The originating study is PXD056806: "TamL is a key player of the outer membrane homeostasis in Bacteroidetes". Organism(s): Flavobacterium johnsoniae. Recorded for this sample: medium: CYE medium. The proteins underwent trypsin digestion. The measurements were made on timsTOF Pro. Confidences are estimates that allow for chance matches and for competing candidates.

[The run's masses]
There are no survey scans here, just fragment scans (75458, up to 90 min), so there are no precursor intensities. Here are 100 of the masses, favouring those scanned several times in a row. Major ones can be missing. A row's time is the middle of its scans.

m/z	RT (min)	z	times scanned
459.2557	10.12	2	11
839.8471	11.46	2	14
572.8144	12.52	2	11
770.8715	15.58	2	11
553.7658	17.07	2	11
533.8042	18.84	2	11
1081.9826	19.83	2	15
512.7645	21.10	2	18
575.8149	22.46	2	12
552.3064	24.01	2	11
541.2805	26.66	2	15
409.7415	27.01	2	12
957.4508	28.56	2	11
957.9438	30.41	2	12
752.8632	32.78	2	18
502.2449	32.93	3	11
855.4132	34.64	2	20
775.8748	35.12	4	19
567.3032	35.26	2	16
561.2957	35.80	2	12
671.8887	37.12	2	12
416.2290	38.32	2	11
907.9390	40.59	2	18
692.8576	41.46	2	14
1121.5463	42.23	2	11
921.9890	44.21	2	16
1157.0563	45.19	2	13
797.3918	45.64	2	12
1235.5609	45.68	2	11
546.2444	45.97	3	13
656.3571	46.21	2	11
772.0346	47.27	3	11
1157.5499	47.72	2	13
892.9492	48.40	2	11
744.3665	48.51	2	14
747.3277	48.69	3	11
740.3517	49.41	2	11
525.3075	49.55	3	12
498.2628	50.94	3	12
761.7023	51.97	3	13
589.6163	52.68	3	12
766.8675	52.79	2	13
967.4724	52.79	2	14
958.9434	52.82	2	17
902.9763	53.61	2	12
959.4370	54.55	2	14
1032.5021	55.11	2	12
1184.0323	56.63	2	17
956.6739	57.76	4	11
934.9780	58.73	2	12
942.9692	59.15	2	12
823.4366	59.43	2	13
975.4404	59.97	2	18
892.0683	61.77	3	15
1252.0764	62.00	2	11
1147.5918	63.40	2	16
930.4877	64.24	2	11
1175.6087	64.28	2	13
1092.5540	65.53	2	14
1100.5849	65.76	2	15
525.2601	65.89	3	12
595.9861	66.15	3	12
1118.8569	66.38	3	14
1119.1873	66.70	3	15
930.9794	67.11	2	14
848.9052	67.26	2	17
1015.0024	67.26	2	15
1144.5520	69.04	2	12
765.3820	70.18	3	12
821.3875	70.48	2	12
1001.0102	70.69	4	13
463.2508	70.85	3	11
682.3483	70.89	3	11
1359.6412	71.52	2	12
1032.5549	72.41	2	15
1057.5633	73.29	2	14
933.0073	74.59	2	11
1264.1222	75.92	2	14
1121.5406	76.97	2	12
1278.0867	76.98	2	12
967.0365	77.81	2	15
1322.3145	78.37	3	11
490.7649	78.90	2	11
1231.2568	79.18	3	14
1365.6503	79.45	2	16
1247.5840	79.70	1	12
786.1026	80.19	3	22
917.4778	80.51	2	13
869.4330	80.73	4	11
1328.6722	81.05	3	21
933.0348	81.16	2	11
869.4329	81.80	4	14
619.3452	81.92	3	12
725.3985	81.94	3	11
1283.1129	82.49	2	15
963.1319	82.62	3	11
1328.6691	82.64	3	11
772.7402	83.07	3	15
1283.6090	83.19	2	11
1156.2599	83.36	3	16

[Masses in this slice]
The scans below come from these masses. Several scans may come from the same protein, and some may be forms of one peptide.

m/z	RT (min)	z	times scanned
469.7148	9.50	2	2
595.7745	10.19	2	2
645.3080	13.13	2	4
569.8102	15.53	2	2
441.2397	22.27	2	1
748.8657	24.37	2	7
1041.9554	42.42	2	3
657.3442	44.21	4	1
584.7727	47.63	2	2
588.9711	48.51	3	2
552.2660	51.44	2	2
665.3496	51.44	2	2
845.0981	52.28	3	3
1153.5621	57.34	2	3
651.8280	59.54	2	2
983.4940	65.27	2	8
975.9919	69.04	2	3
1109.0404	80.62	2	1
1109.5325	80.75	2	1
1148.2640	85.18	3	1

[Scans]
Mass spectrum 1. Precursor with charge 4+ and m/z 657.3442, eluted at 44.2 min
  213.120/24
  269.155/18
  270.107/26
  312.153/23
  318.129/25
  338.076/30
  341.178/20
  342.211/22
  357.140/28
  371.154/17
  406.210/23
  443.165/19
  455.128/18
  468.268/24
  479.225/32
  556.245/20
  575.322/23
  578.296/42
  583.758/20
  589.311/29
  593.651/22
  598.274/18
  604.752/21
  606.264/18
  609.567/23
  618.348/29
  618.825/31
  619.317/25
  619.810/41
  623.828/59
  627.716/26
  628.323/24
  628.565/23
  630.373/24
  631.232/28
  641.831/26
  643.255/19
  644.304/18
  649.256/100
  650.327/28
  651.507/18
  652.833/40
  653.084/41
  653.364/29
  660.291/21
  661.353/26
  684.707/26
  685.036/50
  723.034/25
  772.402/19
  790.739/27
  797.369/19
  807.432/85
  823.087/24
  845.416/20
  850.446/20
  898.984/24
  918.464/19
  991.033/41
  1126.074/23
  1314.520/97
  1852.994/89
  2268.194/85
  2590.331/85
Proposed sequence: VGTTTDAQGNYEIKNVKPGTYTIR 0.90
Fragment annotation:
m/z 1852.994: y16
m/z 2268.194: y20
m/z 807.432: y7
m/z 685.036: y18 3+ 13C
m/z 653.084: precursor-NH3 4+
m/z 991.033: y17 2+
m/z 652.833: precursor-H2O 4+
m/z 653.364: y5
m/z 684.707: y18 3+
m/z 318.129: int. TTD
m/z 723.034: y19 3+
m/z 468.268: y8 2+
m/z 1126.074: y20-NH3 2+
m/z 341.178: b4-H2O

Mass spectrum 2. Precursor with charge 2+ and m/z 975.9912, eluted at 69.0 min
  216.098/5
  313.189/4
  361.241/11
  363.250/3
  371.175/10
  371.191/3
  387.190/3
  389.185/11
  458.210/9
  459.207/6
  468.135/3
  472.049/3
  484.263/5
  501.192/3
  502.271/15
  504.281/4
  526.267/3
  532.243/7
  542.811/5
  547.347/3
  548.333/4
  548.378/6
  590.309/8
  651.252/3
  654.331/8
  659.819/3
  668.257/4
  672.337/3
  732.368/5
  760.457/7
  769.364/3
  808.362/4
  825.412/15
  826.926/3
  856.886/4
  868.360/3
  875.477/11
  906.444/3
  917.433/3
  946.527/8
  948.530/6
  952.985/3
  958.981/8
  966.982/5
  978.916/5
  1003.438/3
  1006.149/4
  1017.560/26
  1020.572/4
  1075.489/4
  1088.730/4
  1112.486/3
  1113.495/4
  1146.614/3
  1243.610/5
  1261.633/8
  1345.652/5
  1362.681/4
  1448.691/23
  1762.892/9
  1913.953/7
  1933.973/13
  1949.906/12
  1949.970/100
Proposed sequence: GMISLSTN[Deamidated]EAADNVSVTLK 0.98
Fragment annotation:
m/z 1017.560: y10
m/z 825.412: y16 2+
m/z 502.271: b5
m/z 875.477: y8
m/z 389.185: b4
m/z 361.241: y3
m/z 371.175: b4-H2O
m/z 1762.892: y17
m/z 946.527: y9
m/z 1261.633: y12
m/z 760.457: y7
m/z 484.263: b5-H2O
m/z 966.982: precursor-H2O 2+
m/z 1345.652: y13-NH3
m/z 1243.610: y12-H2O
m/z 1362.681: y13
m/z 672.337: b7-H2O
m/z 547.347: y5
m/z 1146.614: y11

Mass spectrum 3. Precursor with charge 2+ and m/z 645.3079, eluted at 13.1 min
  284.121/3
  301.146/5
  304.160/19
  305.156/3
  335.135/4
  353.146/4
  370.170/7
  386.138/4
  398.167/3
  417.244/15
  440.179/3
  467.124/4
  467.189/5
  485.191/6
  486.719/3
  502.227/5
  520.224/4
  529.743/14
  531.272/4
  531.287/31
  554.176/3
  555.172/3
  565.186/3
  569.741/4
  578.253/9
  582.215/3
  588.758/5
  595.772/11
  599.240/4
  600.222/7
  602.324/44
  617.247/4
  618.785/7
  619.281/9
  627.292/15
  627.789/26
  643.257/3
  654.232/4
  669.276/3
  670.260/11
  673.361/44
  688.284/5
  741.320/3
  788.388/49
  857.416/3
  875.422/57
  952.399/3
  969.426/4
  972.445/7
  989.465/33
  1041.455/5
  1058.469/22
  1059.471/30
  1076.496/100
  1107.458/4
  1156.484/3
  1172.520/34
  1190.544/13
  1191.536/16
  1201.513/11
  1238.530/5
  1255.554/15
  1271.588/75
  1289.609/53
Proposed sequence: VNSNSDAANLER 0.99
Fragment annotation:
m/z 1076.496: y10
m/z 875.422: y8
m/z 1289.609: precursor
m/z 788.388: y7
m/z 673.361: y6
m/z 602.324: y5
m/z 1172.520: y11-H2O
m/z 989.465: y9
m/z 531.287: y4
m/z 1059.471: y10-NH3
m/z 1058.469: y10-H2O
m/z 304.160: y2
m/z 417.244: y3
m/z 529.743: y10-H2O 2+
m/z 1190.544: y11
m/z 595.772: y11 2+
m/z 972.445: y9-NH3
m/z 600.222: b6-NH3
m/z 485.191: b5-NH3
m/z 502.227: b5
m/z 301.146: b3
m/z 688.284: b7
m/z 617.247: b6
m/z 969.426: b10-NH3
m/z 599.240: b6-H2O
m/z 398.167: b4-NH3
m/z 741.320: b8-H2O
m/z 486.719: y9-NH3 2+
m/z 284.121: b3-NH3
m/z 857.416: y8-H2O

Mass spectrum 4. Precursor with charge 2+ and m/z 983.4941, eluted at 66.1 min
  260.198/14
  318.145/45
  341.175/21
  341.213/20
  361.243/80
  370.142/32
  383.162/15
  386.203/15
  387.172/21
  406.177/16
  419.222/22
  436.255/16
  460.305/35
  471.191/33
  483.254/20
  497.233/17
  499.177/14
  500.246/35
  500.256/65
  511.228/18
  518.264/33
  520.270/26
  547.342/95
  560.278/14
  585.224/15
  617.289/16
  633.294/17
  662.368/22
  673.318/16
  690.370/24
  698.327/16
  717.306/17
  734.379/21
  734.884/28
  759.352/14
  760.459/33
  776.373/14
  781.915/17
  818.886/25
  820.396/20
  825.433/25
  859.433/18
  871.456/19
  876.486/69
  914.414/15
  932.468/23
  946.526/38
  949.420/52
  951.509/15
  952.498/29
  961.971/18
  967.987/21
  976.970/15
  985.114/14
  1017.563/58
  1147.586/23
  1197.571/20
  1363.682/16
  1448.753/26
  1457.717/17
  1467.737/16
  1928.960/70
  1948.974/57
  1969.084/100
Relative to scan 2, this peptide measures about 15.01 Da heavier. The peaks in common include scan 2's y3, y5, y7, y9 and y10.
Proposed sequence: GM[Oxidation]ISLSTNEAADNVSVTLK 0.99
Fragment annotation:
m/z 547.342: y5
m/z 361.243: y3
m/z 500.256: b5-H2O
m/z 1017.563: y10
m/z 949.420: b9
m/z 318.145: b3
m/z 946.526: y9
m/z 460.305: y4
m/z 760.459: y7
m/z 518.264: b5
m/z 387.172: b4-H2O
m/z 820.396: b8
m/z 260.198: y2

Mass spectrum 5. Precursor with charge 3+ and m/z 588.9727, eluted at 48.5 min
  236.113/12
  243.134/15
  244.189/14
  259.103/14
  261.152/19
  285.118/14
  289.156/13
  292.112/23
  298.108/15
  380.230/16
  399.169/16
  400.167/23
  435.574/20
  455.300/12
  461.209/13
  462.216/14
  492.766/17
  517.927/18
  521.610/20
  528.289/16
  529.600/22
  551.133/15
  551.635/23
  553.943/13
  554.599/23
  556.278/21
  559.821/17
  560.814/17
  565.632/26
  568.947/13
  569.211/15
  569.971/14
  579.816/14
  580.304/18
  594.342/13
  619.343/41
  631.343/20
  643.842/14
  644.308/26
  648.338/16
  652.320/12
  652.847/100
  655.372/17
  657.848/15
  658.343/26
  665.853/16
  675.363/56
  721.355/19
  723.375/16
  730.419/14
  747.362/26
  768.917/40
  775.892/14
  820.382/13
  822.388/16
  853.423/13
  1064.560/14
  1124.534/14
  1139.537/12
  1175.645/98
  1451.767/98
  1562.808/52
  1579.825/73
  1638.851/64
Proposed sequence: ANQFEGGIKVNAFQNK 0.90
Fragment annotation:
m/z 652.847: y12 2+
m/z 1175.645: y11
m/z 1451.767: y13
m/z 1579.825: y14
m/z 1562.808: y14-NH3
m/z 261.152: y2
m/z 721.355: y6
m/z 559.821: y10 2+
m/z 643.842: y12-H2O 2+
m/z 579.816: y11-NH3 2+
m/z 461.209: b4

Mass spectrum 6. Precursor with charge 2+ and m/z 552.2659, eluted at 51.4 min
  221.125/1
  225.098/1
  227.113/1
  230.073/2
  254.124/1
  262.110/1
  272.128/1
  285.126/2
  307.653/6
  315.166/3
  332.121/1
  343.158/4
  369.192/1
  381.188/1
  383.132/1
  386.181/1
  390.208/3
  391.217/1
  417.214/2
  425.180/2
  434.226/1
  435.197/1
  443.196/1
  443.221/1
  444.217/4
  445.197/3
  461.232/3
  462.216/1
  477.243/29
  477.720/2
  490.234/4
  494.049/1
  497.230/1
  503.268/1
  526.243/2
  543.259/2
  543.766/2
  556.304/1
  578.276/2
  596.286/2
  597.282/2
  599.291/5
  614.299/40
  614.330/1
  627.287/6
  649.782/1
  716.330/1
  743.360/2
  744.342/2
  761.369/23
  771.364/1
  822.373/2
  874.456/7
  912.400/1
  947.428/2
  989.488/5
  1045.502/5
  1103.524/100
Proposed sequence: GGDLFHSTNR 0.99
Fragment annotation:
m/z 1103.524: precursor
m/z 614.299: y5
m/z 477.243: y4
m/z 761.369: y6
m/z 874.456: y7
m/z 627.287: b6
m/z 307.653: y5 2+
m/z 989.488: y8
m/z 599.291: a6
m/z 490.234: b5
m/z 343.158: b4
m/z 390.208: y3
m/z 315.166: a4
m/z 596.286: y5-H2O
m/z 597.282: y5-NH3
m/z 543.766: precursor-H2O 2+ 13C
m/z 743.360: y6-H2O
m/z 543.259: precursor-H2O 2+
m/z 744.342: y6-NH3
m/z 230.073: b3
m/z 912.400: b9-NH3
m/z 225.098: int. HS
m/z 381.188: y6 2+

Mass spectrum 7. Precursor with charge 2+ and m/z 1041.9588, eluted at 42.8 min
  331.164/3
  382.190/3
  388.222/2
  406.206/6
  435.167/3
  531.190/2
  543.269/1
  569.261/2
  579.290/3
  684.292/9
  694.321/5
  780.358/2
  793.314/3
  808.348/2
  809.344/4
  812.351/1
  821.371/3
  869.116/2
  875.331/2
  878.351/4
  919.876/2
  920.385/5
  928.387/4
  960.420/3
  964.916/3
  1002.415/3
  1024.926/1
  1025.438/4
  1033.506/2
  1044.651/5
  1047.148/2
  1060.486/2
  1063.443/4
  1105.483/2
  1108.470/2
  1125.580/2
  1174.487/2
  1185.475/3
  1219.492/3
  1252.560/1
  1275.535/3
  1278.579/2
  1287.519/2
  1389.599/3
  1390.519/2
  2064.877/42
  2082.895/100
Proposed sequence: LNTSYNNTNTFQDYGSSR at M+1 0.50; or LNTSYN[Deamidated]NTNTFQDYGSSR 0.25; or LN[Deamidated]TSYNNTNTFQDYGSSR 0.05; or something unlisted 0.20
Fragment annotation (best match):
m/z 684.292: y6
m/z 406.206: y4
m/z 1275.535: y11
m/z 1389.599: y12
m/z 569.261: y5
m/z 1060.486: y9
m/z 1105.483: b10-H2O
m/z 812.351: y7
m/z 1252.560: b11-H2O

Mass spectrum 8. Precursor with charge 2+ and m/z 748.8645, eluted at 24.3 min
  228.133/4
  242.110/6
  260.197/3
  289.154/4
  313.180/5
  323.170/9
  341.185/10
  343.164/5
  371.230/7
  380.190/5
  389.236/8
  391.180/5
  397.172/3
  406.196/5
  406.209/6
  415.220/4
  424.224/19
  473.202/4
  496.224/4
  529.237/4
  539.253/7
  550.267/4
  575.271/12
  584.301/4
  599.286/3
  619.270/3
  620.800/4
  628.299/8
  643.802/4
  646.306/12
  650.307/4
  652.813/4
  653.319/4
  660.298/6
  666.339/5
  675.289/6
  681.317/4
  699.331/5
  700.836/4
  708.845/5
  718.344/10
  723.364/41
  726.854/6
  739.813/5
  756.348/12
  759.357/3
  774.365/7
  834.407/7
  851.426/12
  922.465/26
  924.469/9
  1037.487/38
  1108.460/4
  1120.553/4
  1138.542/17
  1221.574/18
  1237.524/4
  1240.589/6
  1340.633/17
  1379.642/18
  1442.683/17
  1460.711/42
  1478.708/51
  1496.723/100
Proposed sequence: VGTTTDAQGNYEIK 0.99
Fragment annotation:
m/z 1496.723: precursor
m/z 723.364: y6
m/z 1037.487: y9
m/z 922.465: y8
m/z 1379.642: y13-H2O
m/z 1221.574: y11-H2O
m/z 1138.542: y10
m/z 1340.633: y12
m/z 575.271: b6
m/z 646.306: b7
m/z 851.426: y7
m/z 756.348: b8-H2O
m/z 341.185: b4-H2O
m/z 389.236: y3
m/z 628.299: b7-H2O
m/z 371.230: y3-H2O
m/z 774.365: b8
m/z 834.407: y7-NH3
m/z 406.196: int. YEI
m/z 699.331: y13 2+
m/z 666.339: y5
m/z 1237.524: b12
m/z 260.197: y2

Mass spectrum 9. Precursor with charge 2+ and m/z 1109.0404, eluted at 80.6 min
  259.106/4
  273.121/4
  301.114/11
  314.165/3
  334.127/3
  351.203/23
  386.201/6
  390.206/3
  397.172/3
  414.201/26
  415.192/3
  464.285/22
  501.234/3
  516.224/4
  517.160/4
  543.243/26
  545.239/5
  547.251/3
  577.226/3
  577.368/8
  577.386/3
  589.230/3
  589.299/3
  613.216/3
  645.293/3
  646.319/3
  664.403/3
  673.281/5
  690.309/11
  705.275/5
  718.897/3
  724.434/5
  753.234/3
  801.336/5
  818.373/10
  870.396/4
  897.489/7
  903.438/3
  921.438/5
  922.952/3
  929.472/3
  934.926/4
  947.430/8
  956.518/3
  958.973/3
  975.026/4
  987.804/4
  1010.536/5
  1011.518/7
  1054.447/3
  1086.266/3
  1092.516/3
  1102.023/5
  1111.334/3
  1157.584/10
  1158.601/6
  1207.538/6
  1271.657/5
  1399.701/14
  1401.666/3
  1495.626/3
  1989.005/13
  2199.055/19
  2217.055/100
Proposed sequence: DNAIEFQQNFNGDFLLFGK 0.99
Fragment annotation:
m/z 2217.055: precursor
m/z 414.201: b4
m/z 543.243: b5
m/z 351.203: y3
m/z 464.285: y4
m/z 1399.701: y12
m/z 690.309: b6
m/z 301.114: b3
m/z 818.373: b7
m/z 1157.584: y10
m/z 577.368: y5
m/z 386.201: a4
m/z 1207.538: b10
m/z 1010.536: y9
m/z 1271.657: y11
m/z 801.336: b7-NH3
m/z 673.281: b6-NH3
m/z 724.434: y6
m/z 273.121: a3
m/z 397.172: b4-NH3
m/z 958.973: y16 2+

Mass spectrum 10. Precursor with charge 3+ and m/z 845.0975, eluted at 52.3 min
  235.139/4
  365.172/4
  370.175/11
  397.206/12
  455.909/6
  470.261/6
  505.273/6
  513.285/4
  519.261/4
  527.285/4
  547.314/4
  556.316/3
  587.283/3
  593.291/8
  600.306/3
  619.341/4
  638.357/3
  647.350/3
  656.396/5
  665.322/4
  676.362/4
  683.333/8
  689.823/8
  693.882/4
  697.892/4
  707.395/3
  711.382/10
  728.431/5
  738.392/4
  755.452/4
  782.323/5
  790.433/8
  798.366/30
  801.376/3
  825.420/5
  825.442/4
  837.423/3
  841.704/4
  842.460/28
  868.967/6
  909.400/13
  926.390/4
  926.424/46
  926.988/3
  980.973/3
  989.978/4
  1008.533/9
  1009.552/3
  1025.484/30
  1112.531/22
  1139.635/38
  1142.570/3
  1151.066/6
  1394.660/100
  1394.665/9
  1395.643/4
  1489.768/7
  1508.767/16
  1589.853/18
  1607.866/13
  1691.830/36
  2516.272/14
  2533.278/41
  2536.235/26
Proposed sequence: VKDIVTADPSLPNASVQN[Deamidated]GTQYSK 0.90
Fragment annotation:
m/z 1394.660: y13
m/z 926.424: y8
m/z 2533.278: precursor
m/z 1139.635: b11
m/z 1691.830: y16
m/z 798.366: y7
m/z 1025.484: y9
m/z 842.460: b8
m/z 1112.531: y10
m/z 1589.853: b16-H2O
m/z 1508.767: b15
m/z 909.400: y8-NH3
m/z 1607.866: b16
m/z 397.206: y3
m/z 370.175: int. PNAS
m/z 711.382: b14 2+
m/z 1008.533: b10-H2O
m/z 683.333: y6
m/z 470.261: b9 2+
m/z 505.273: b10-NH3 2+
m/z 656.396: b6
m/z 989.978: y19 2+
m/z 665.322: y6-H2O
m/z 825.442: b8-NH3
m/z 837.423: y16-H2O 2+
m/z 980.973: y19-H2O 2+

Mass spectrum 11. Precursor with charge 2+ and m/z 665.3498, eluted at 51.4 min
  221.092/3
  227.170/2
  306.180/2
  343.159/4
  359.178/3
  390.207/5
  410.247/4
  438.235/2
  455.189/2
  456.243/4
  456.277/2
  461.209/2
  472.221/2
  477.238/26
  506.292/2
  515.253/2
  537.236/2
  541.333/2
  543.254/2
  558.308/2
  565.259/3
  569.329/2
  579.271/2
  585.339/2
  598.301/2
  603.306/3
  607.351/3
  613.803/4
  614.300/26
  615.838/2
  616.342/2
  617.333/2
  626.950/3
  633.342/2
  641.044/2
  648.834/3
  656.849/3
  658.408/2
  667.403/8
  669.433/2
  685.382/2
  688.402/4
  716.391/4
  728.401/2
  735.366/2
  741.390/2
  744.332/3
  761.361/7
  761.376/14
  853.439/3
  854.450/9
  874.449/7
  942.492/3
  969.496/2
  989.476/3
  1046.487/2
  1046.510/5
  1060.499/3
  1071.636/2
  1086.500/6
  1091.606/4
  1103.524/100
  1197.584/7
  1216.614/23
Compared with scan 6, this peptide measures about 226.17 Da heavier. The peaks in common include that scan's y3, y4, y5, y6, y7 and y8. Moved by the same mass: scan 6's b3 to 456.243 (b5 here), b4 to 569.329 (b6 here), b5 to 716.391 (b7 here).
Proposed sequence: LIGGDLFHSTNR 0.99
Fragment annotation:
m/z 1103.524: y10
m/z 614.300: y5
m/z 477.238: y4
m/z 1216.614: y11
m/z 761.376: y6
m/z 874.449: y7
m/z 1086.500: y10-NH3
m/z 390.207: y3
m/z 1046.510: y9
m/z 688.402: a7
m/z 456.243: b5
m/z 716.391: b7
m/z 343.159: int. IGGD
m/z 744.332: y6-NH3
m/z 989.476: y8
m/z 656.849: precursor-NH3 2+
m/z 543.254: y10-H2O 2+
m/z 438.235: b5-H2O
m/z 569.329: b6
m/z 541.333: a6

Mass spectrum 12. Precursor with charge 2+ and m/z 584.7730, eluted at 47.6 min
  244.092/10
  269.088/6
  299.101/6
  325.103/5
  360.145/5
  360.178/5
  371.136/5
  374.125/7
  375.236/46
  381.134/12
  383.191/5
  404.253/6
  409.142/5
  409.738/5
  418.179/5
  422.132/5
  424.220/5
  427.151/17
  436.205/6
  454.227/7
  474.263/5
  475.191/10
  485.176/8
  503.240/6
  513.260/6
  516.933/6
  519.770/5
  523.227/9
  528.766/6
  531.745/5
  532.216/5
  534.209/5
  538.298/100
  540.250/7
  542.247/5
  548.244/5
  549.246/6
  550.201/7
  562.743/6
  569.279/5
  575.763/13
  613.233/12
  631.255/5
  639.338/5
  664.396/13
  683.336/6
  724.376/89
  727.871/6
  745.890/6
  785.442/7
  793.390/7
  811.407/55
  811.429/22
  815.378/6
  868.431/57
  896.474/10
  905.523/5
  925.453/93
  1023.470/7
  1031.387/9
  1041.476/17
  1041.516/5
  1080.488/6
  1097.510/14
Proposed sequence: AGDGGSWYSLR 0.99
Fragment annotation:
m/z 538.298: y4
m/z 925.453: y8
m/z 724.376: y5
m/z 868.431: y7
m/z 811.407: y6
m/z 375.236: y3
m/z 427.151: b6-H2O
m/z 1097.510: y10
m/z 575.763: precursor-H2O 2+
m/z 613.233: b7-H2O
m/z 244.092: b3
m/z 454.227: y8-H2O 2+
m/z 793.390: y6-H2O
m/z 1023.470: y9-NH3
m/z 540.250: y10-H2O 2+
m/z 1080.488: y10-NH3
m/z 549.246: y10 2+
m/z 631.255: b7

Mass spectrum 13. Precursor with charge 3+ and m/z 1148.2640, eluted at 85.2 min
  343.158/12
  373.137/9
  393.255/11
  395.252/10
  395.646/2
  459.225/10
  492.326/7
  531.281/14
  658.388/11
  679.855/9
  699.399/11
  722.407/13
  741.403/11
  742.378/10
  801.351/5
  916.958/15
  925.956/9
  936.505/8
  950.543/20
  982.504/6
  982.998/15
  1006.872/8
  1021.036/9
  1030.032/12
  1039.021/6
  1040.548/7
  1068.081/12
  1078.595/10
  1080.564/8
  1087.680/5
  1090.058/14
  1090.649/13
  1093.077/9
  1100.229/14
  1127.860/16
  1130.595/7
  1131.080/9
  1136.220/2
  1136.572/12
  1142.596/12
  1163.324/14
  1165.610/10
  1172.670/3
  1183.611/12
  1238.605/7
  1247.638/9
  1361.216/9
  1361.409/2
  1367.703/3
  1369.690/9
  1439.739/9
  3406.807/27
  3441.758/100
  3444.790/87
Proposed sequence: EKSITVSSANEIVENFTLITTSENLTEVFVK 0.90
Fragment annotation:
m/z 916.958: b17-NH3 2+
m/z 531.281: y9-NH3 2+
m/z 722.407: y6
m/z 1030.032: b19-NH3 2+
m/z 1142.596: precursor-NH3 3+
m/z 658.388: b6
m/z 393.255: y3
m/z 1078.595: y9
m/z 1165.610: y10
m/z 679.855: b13 2+
m/z 1247.638: b23 2+
m/z 1131.080: b21-NH3 2+
m/z 1361.216: b25 2+
m/z 1080.564: b20-NH3 2+
m/z 1130.595: b21-H2O 2+
m/z 1238.605: b23-H2O 2+
m/z 492.326: y4
m/z 1367.703: y12

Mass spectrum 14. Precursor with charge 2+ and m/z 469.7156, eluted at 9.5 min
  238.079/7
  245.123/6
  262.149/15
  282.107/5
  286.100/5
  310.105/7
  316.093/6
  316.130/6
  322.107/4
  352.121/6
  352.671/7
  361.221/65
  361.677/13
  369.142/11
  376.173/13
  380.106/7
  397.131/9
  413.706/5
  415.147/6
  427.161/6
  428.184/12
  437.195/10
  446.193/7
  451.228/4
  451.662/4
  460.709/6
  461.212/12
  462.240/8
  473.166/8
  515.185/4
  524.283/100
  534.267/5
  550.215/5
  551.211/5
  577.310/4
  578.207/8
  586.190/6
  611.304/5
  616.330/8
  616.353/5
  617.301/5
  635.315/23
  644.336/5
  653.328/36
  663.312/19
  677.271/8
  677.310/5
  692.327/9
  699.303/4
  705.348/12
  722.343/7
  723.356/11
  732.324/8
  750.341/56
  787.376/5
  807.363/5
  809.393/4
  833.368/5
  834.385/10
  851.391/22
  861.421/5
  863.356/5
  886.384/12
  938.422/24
Proposed sequence: SES[Dehydrated]EYVSR 0.55; or SESE[Dehydrated]YVSR 0.25; or something unlisted 0.20
Fragment annotation (best match):
m/z 524.283: y4
m/z 361.221: y3
m/z 653.328: y5
m/z 938.422: precursor
m/z 635.315: y5-H2O
m/z 851.391: y7
m/z 262.149: y2
m/z 361.677: y6 2+
m/z 397.131: b4-H2O
m/z 578.207: b5
m/z 677.271: b6
m/z 722.343: y6
m/z 352.671: y6-H2O 2+
m/z 245.123: y2-NH3
m/z 415.147: b4
m/z 460.709: precursor-H2O 2+
m/z 286.100: b3
m/z 550.215: a5
m/z 833.368: y7-H2O

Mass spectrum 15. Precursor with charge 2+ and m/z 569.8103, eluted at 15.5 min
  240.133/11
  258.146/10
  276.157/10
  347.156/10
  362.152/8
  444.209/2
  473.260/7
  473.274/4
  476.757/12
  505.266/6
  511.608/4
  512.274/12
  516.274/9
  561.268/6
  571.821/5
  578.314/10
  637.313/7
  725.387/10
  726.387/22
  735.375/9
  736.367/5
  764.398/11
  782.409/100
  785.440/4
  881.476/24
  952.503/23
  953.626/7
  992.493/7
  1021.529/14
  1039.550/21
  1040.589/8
Proposed sequence: VSAVGFSSKEK 0.99
Fragment annotation:
m/z 782.409: y7
m/z 881.476: y8
m/z 952.503: y9
m/z 1039.550: y10
m/z 1021.529: y10-H2O
m/z 476.757: y9 2+
m/z 764.398: y7-H2O
m/z 240.133: b3-H2O
m/z 276.157: y2
m/z 578.314: y5
m/z 258.146: b3
m/z 725.387: y6
m/z 735.375: b8
m/z 992.493: b10
m/z 473.274: y4-H2O

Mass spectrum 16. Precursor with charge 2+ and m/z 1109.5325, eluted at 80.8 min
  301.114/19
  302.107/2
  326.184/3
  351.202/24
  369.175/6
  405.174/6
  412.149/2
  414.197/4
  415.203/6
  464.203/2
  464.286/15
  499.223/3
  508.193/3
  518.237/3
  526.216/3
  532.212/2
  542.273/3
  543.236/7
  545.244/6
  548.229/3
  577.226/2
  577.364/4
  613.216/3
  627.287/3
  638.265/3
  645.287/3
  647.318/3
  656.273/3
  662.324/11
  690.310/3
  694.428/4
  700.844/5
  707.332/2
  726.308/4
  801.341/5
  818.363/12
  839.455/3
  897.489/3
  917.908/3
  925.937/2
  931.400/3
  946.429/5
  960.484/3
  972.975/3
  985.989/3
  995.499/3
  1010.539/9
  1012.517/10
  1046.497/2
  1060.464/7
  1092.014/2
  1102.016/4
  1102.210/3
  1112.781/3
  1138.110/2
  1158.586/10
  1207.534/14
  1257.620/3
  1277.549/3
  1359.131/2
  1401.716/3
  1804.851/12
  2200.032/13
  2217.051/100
Relative to scan 9, the neutral mass is about 0.98 Da heavier. Shared peaks include scan 9's b4, b5, b6, b7, b10, y3, y4 and y5. Shifted by that mass: scan 9's y10 to 1158.586.
Proposed sequence: DNAIEFQQNFN[Deamidated]GDFLLFGK 0.85; or something unlisted 0.15
Fragment annotation:
m/z 351.202: y3
m/z 301.114: b3
m/z 464.286: y4
m/z 1207.534: b10
m/z 818.363: b7
m/z 1804.851: y15
m/z 1158.586: y10
m/z 1060.464: b9
m/z 543.236: b5
m/z 405.174: int. EFQ
m/z 946.429: b8
m/z 801.341: b7-NH3
m/z 700.844: y12 2+
m/z 577.364: y5
m/z 414.197: b4
m/z 518.237: int. FQQN
m/z 690.310: b6
m/z 985.989: y17-H2O 2+
m/z 526.216: b5-NH3
m/z 839.455: y7

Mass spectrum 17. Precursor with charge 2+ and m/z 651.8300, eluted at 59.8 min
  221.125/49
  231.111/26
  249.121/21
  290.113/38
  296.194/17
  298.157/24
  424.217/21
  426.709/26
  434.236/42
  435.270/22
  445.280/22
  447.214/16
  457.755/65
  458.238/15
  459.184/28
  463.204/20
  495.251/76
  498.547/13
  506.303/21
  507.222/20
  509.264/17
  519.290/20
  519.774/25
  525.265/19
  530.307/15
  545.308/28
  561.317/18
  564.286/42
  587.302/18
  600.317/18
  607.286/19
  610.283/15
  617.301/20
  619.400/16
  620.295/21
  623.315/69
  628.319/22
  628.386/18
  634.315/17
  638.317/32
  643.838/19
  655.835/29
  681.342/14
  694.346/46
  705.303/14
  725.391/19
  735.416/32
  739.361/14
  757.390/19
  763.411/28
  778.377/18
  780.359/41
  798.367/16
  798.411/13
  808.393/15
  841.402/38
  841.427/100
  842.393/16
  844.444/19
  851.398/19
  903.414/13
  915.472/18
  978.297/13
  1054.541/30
Proposed sequence: TFNVFAQANYK 0.99
Fragment annotation:
m/z 841.427: y7
m/z 495.251: y4
m/z 623.315: y5
m/z 221.125: a2
m/z 694.346: y6
m/z 1054.541: y9
m/z 231.111: b2-H2O
m/z 249.121: b2
m/z 424.217: y3
m/z 808.393: b7

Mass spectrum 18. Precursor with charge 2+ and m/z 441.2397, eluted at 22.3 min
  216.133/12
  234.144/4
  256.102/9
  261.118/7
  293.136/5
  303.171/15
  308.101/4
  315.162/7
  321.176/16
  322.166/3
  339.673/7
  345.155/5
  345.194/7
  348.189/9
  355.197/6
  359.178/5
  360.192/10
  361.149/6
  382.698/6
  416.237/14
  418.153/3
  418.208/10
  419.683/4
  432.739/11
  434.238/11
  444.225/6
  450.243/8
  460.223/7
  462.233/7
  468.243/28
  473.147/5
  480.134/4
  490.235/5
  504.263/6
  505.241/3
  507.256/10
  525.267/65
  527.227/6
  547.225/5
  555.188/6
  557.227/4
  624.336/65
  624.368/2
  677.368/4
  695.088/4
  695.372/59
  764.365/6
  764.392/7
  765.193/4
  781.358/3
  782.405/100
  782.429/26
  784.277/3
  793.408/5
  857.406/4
Compared with scan 15, the neutral mass is about 257.14 Da lighter. Shifted by that mass: that scan's y5 to 321.176 (y3 here), y6 to 468.243 (y4 here), y7 to 525.267 (y5 here), y8 to 624.336 (y6 here), y9 to 695.372 (y7 here).
Proposed sequence: VSAVGFSSK 0.99
Fragment annotation:
m/z 782.405: y8
m/z 624.336: y6
m/z 525.267: y5
m/z 695.372: y7
m/z 468.243: y4
m/z 321.176: y3
m/z 216.133: y2-H2O
m/z 507.256: y5-H2O
m/z 348.189: y7 2+
m/z 339.673: y7-NH3 2+
m/z 764.392: y8-H2O
m/z 382.698: y8-H2O 2+
m/z 234.144: y2
m/z 677.368: y7-H2O

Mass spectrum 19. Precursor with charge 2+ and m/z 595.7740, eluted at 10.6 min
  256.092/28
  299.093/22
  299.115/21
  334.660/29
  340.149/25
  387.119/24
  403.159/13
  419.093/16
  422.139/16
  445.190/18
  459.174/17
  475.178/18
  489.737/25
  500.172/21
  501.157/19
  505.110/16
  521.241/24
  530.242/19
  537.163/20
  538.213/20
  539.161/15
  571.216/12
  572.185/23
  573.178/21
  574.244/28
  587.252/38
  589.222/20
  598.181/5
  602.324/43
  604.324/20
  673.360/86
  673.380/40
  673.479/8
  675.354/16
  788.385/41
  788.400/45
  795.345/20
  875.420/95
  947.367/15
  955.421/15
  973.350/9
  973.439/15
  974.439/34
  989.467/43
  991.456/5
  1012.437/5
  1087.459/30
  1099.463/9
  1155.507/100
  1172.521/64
Relative to scan 3, the neutral mass is about 99.07 Da lighter. Recurring here: scan 3's y5, y6, y7, y8 and y9. Moved by the same mass: scan 3's b5 to 403.159 (b4 here), b7 to 589.222 (b6 here).
Proposed sequence: NSNSDAANLER 0.99
Fragment annotation:
m/z 875.420: y8
m/z 673.360: y6
m/z 989.467: y9
m/z 602.324: y5
m/z 788.385: y7
m/z 587.252: precursor-NH3 2+
m/z 572.185: b6-NH3
m/z 299.093: b3-NH3
m/z 500.172: b5-H2O
m/z 589.222: b6
m/z 530.242: y10-NH3 2+
m/z 501.157: b5-NH3
m/z 403.159: b4
m/z 571.216: b6-H2O

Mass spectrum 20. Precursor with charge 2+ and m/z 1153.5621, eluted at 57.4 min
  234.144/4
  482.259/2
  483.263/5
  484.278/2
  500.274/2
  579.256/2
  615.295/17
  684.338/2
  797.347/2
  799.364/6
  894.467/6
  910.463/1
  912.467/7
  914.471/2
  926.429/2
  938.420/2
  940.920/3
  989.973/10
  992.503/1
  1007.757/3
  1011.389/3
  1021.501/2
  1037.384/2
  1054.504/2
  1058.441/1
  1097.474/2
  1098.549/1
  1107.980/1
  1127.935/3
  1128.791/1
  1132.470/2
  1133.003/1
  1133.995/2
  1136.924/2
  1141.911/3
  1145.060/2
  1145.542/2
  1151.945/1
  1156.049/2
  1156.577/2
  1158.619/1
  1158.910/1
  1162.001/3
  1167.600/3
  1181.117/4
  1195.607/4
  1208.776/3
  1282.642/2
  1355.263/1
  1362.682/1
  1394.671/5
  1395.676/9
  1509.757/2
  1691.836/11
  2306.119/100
Relative to scan 10, the neutral mass is about 227.16 Da lighter. The peaks in common include that scan's y8, y13, y16 and y19 2+. Shifted by that mass: that scan's b8 to 615.295 (b6 here), b11 to 912.467 (b9 here).
Proposed sequence: DIVTADPSLPNASVQN[Deamidated]GTQYSK 0.55; or DIVTADPSLPNASVQ[Deamidated]NGTQYSK 0.20; or DIVTADPSLPNASVQNGTQ[Deamidated]YSK 0.05; or something unlisted 0.20
Fragment annotation (best match):
m/z 2306.119: precursor
m/z 615.295: b6
m/z 1691.836: y16
m/z 989.973: y19 2+
m/z 912.467: b9
m/z 894.467: b9-H2O
m/z 1394.671: y13
m/z 234.144: y2
m/z 500.274: b5
m/z 1145.060: precursor-NH3 2+
m/z 926.429: y8
m/z 482.259: b5-H2O
m/z 1362.682: b14-H2O

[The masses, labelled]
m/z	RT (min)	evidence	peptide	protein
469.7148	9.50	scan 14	SES[Dehydrated]EYVSR (site uncertain)	TonB-dependent siderophore receptor (A5FC34)
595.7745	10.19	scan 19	NSNSDAANLER	TonB-dependent siderophore receptor (A5FC34)
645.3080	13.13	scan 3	VNSNSDAANLER	TonB-dependent siderophore receptor (A5FC34)
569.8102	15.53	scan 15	VSAVGFSSKEK	TonB-dependent siderophore receptor (A5FC34)
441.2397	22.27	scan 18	VSAVGFSSK	TonB-dependent siderophore receptor (A5FC34)
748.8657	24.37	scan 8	VGTTTDAQGNYEIK	TonB-dependent siderophore receptor (A5FC34)
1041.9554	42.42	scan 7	LNTSYNNTNTFQDYGSSR at M+1 (modification uncertain)	TonB-dependent siderophore receptor (A5FC34)
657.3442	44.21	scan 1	VGTTTDAQGNYEIKNVKPGTYTIR	TonB-dependent siderophore receptor (A5FC34)
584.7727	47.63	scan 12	AGDGGSWYSLR	TonB-dependent siderophore receptor (A5FC34)
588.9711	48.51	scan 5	ANQFEGGIKVNAFQNK	TonB-dependent siderophore receptor (A5FC34)
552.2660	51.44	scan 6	GGDLFHSTNR	TonB-dependent siderophore receptor (A5FC34)
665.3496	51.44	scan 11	LIGGDLFHSTNR	TonB-dependent siderophore receptor (A5FC34)
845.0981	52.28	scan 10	VKDIVTADPSLPNASVQN[Deamidated]GTQYSK	TonB-dependent siderophore receptor (A5FC34)
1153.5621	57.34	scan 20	DIVTADPSLPNASVQN[Deamidated]GTQYSK (uncertain)	TonB-dependent siderophore receptor (A5FC34), if the peptide is right
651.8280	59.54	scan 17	TFNVFAQANYK	TonB-dependent siderophore receptor (A5FC34)
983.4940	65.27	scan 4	GM[Oxidation]ISLSTNEAADNVSVTLK	TonB-dependent siderophore receptor (A5FC34)
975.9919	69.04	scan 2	GMISLSTN[Deamidated]EAADNVSVTLK	TonB-dependent siderophore receptor (A5FC34)
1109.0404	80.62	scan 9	DNAIEFQQNFNGDFLLFGK	TonB-dependent siderophore receptor (A5FC34)
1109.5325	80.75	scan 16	DNAIEFQQNFN[Deamidated]GDFLLFGK	TonB-dependent siderophore receptor (A5FC34)
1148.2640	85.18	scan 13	EKSITVSSANEIVENFTLITTSENLTEVFVK	TonB-dependent siderophore receptor (A5FC34)

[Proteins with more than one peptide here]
- Scans 1, 2, 3, 4, 5, 6, 7, 8, 9, 10, 11, 12, 13, 14, 15, 16, 17, 18 and 19: 17 peptides of TonB-dependent siderophore receptor (Fjoh_4221, A5FC34). These scans cover residues 31-49, 53-116, 125-132, 180-190, 206-217, 285-302, 375-385, 429-447, 453-464, 610-625 and 637-660 of its 795 residues. Scan 20 may belong here too.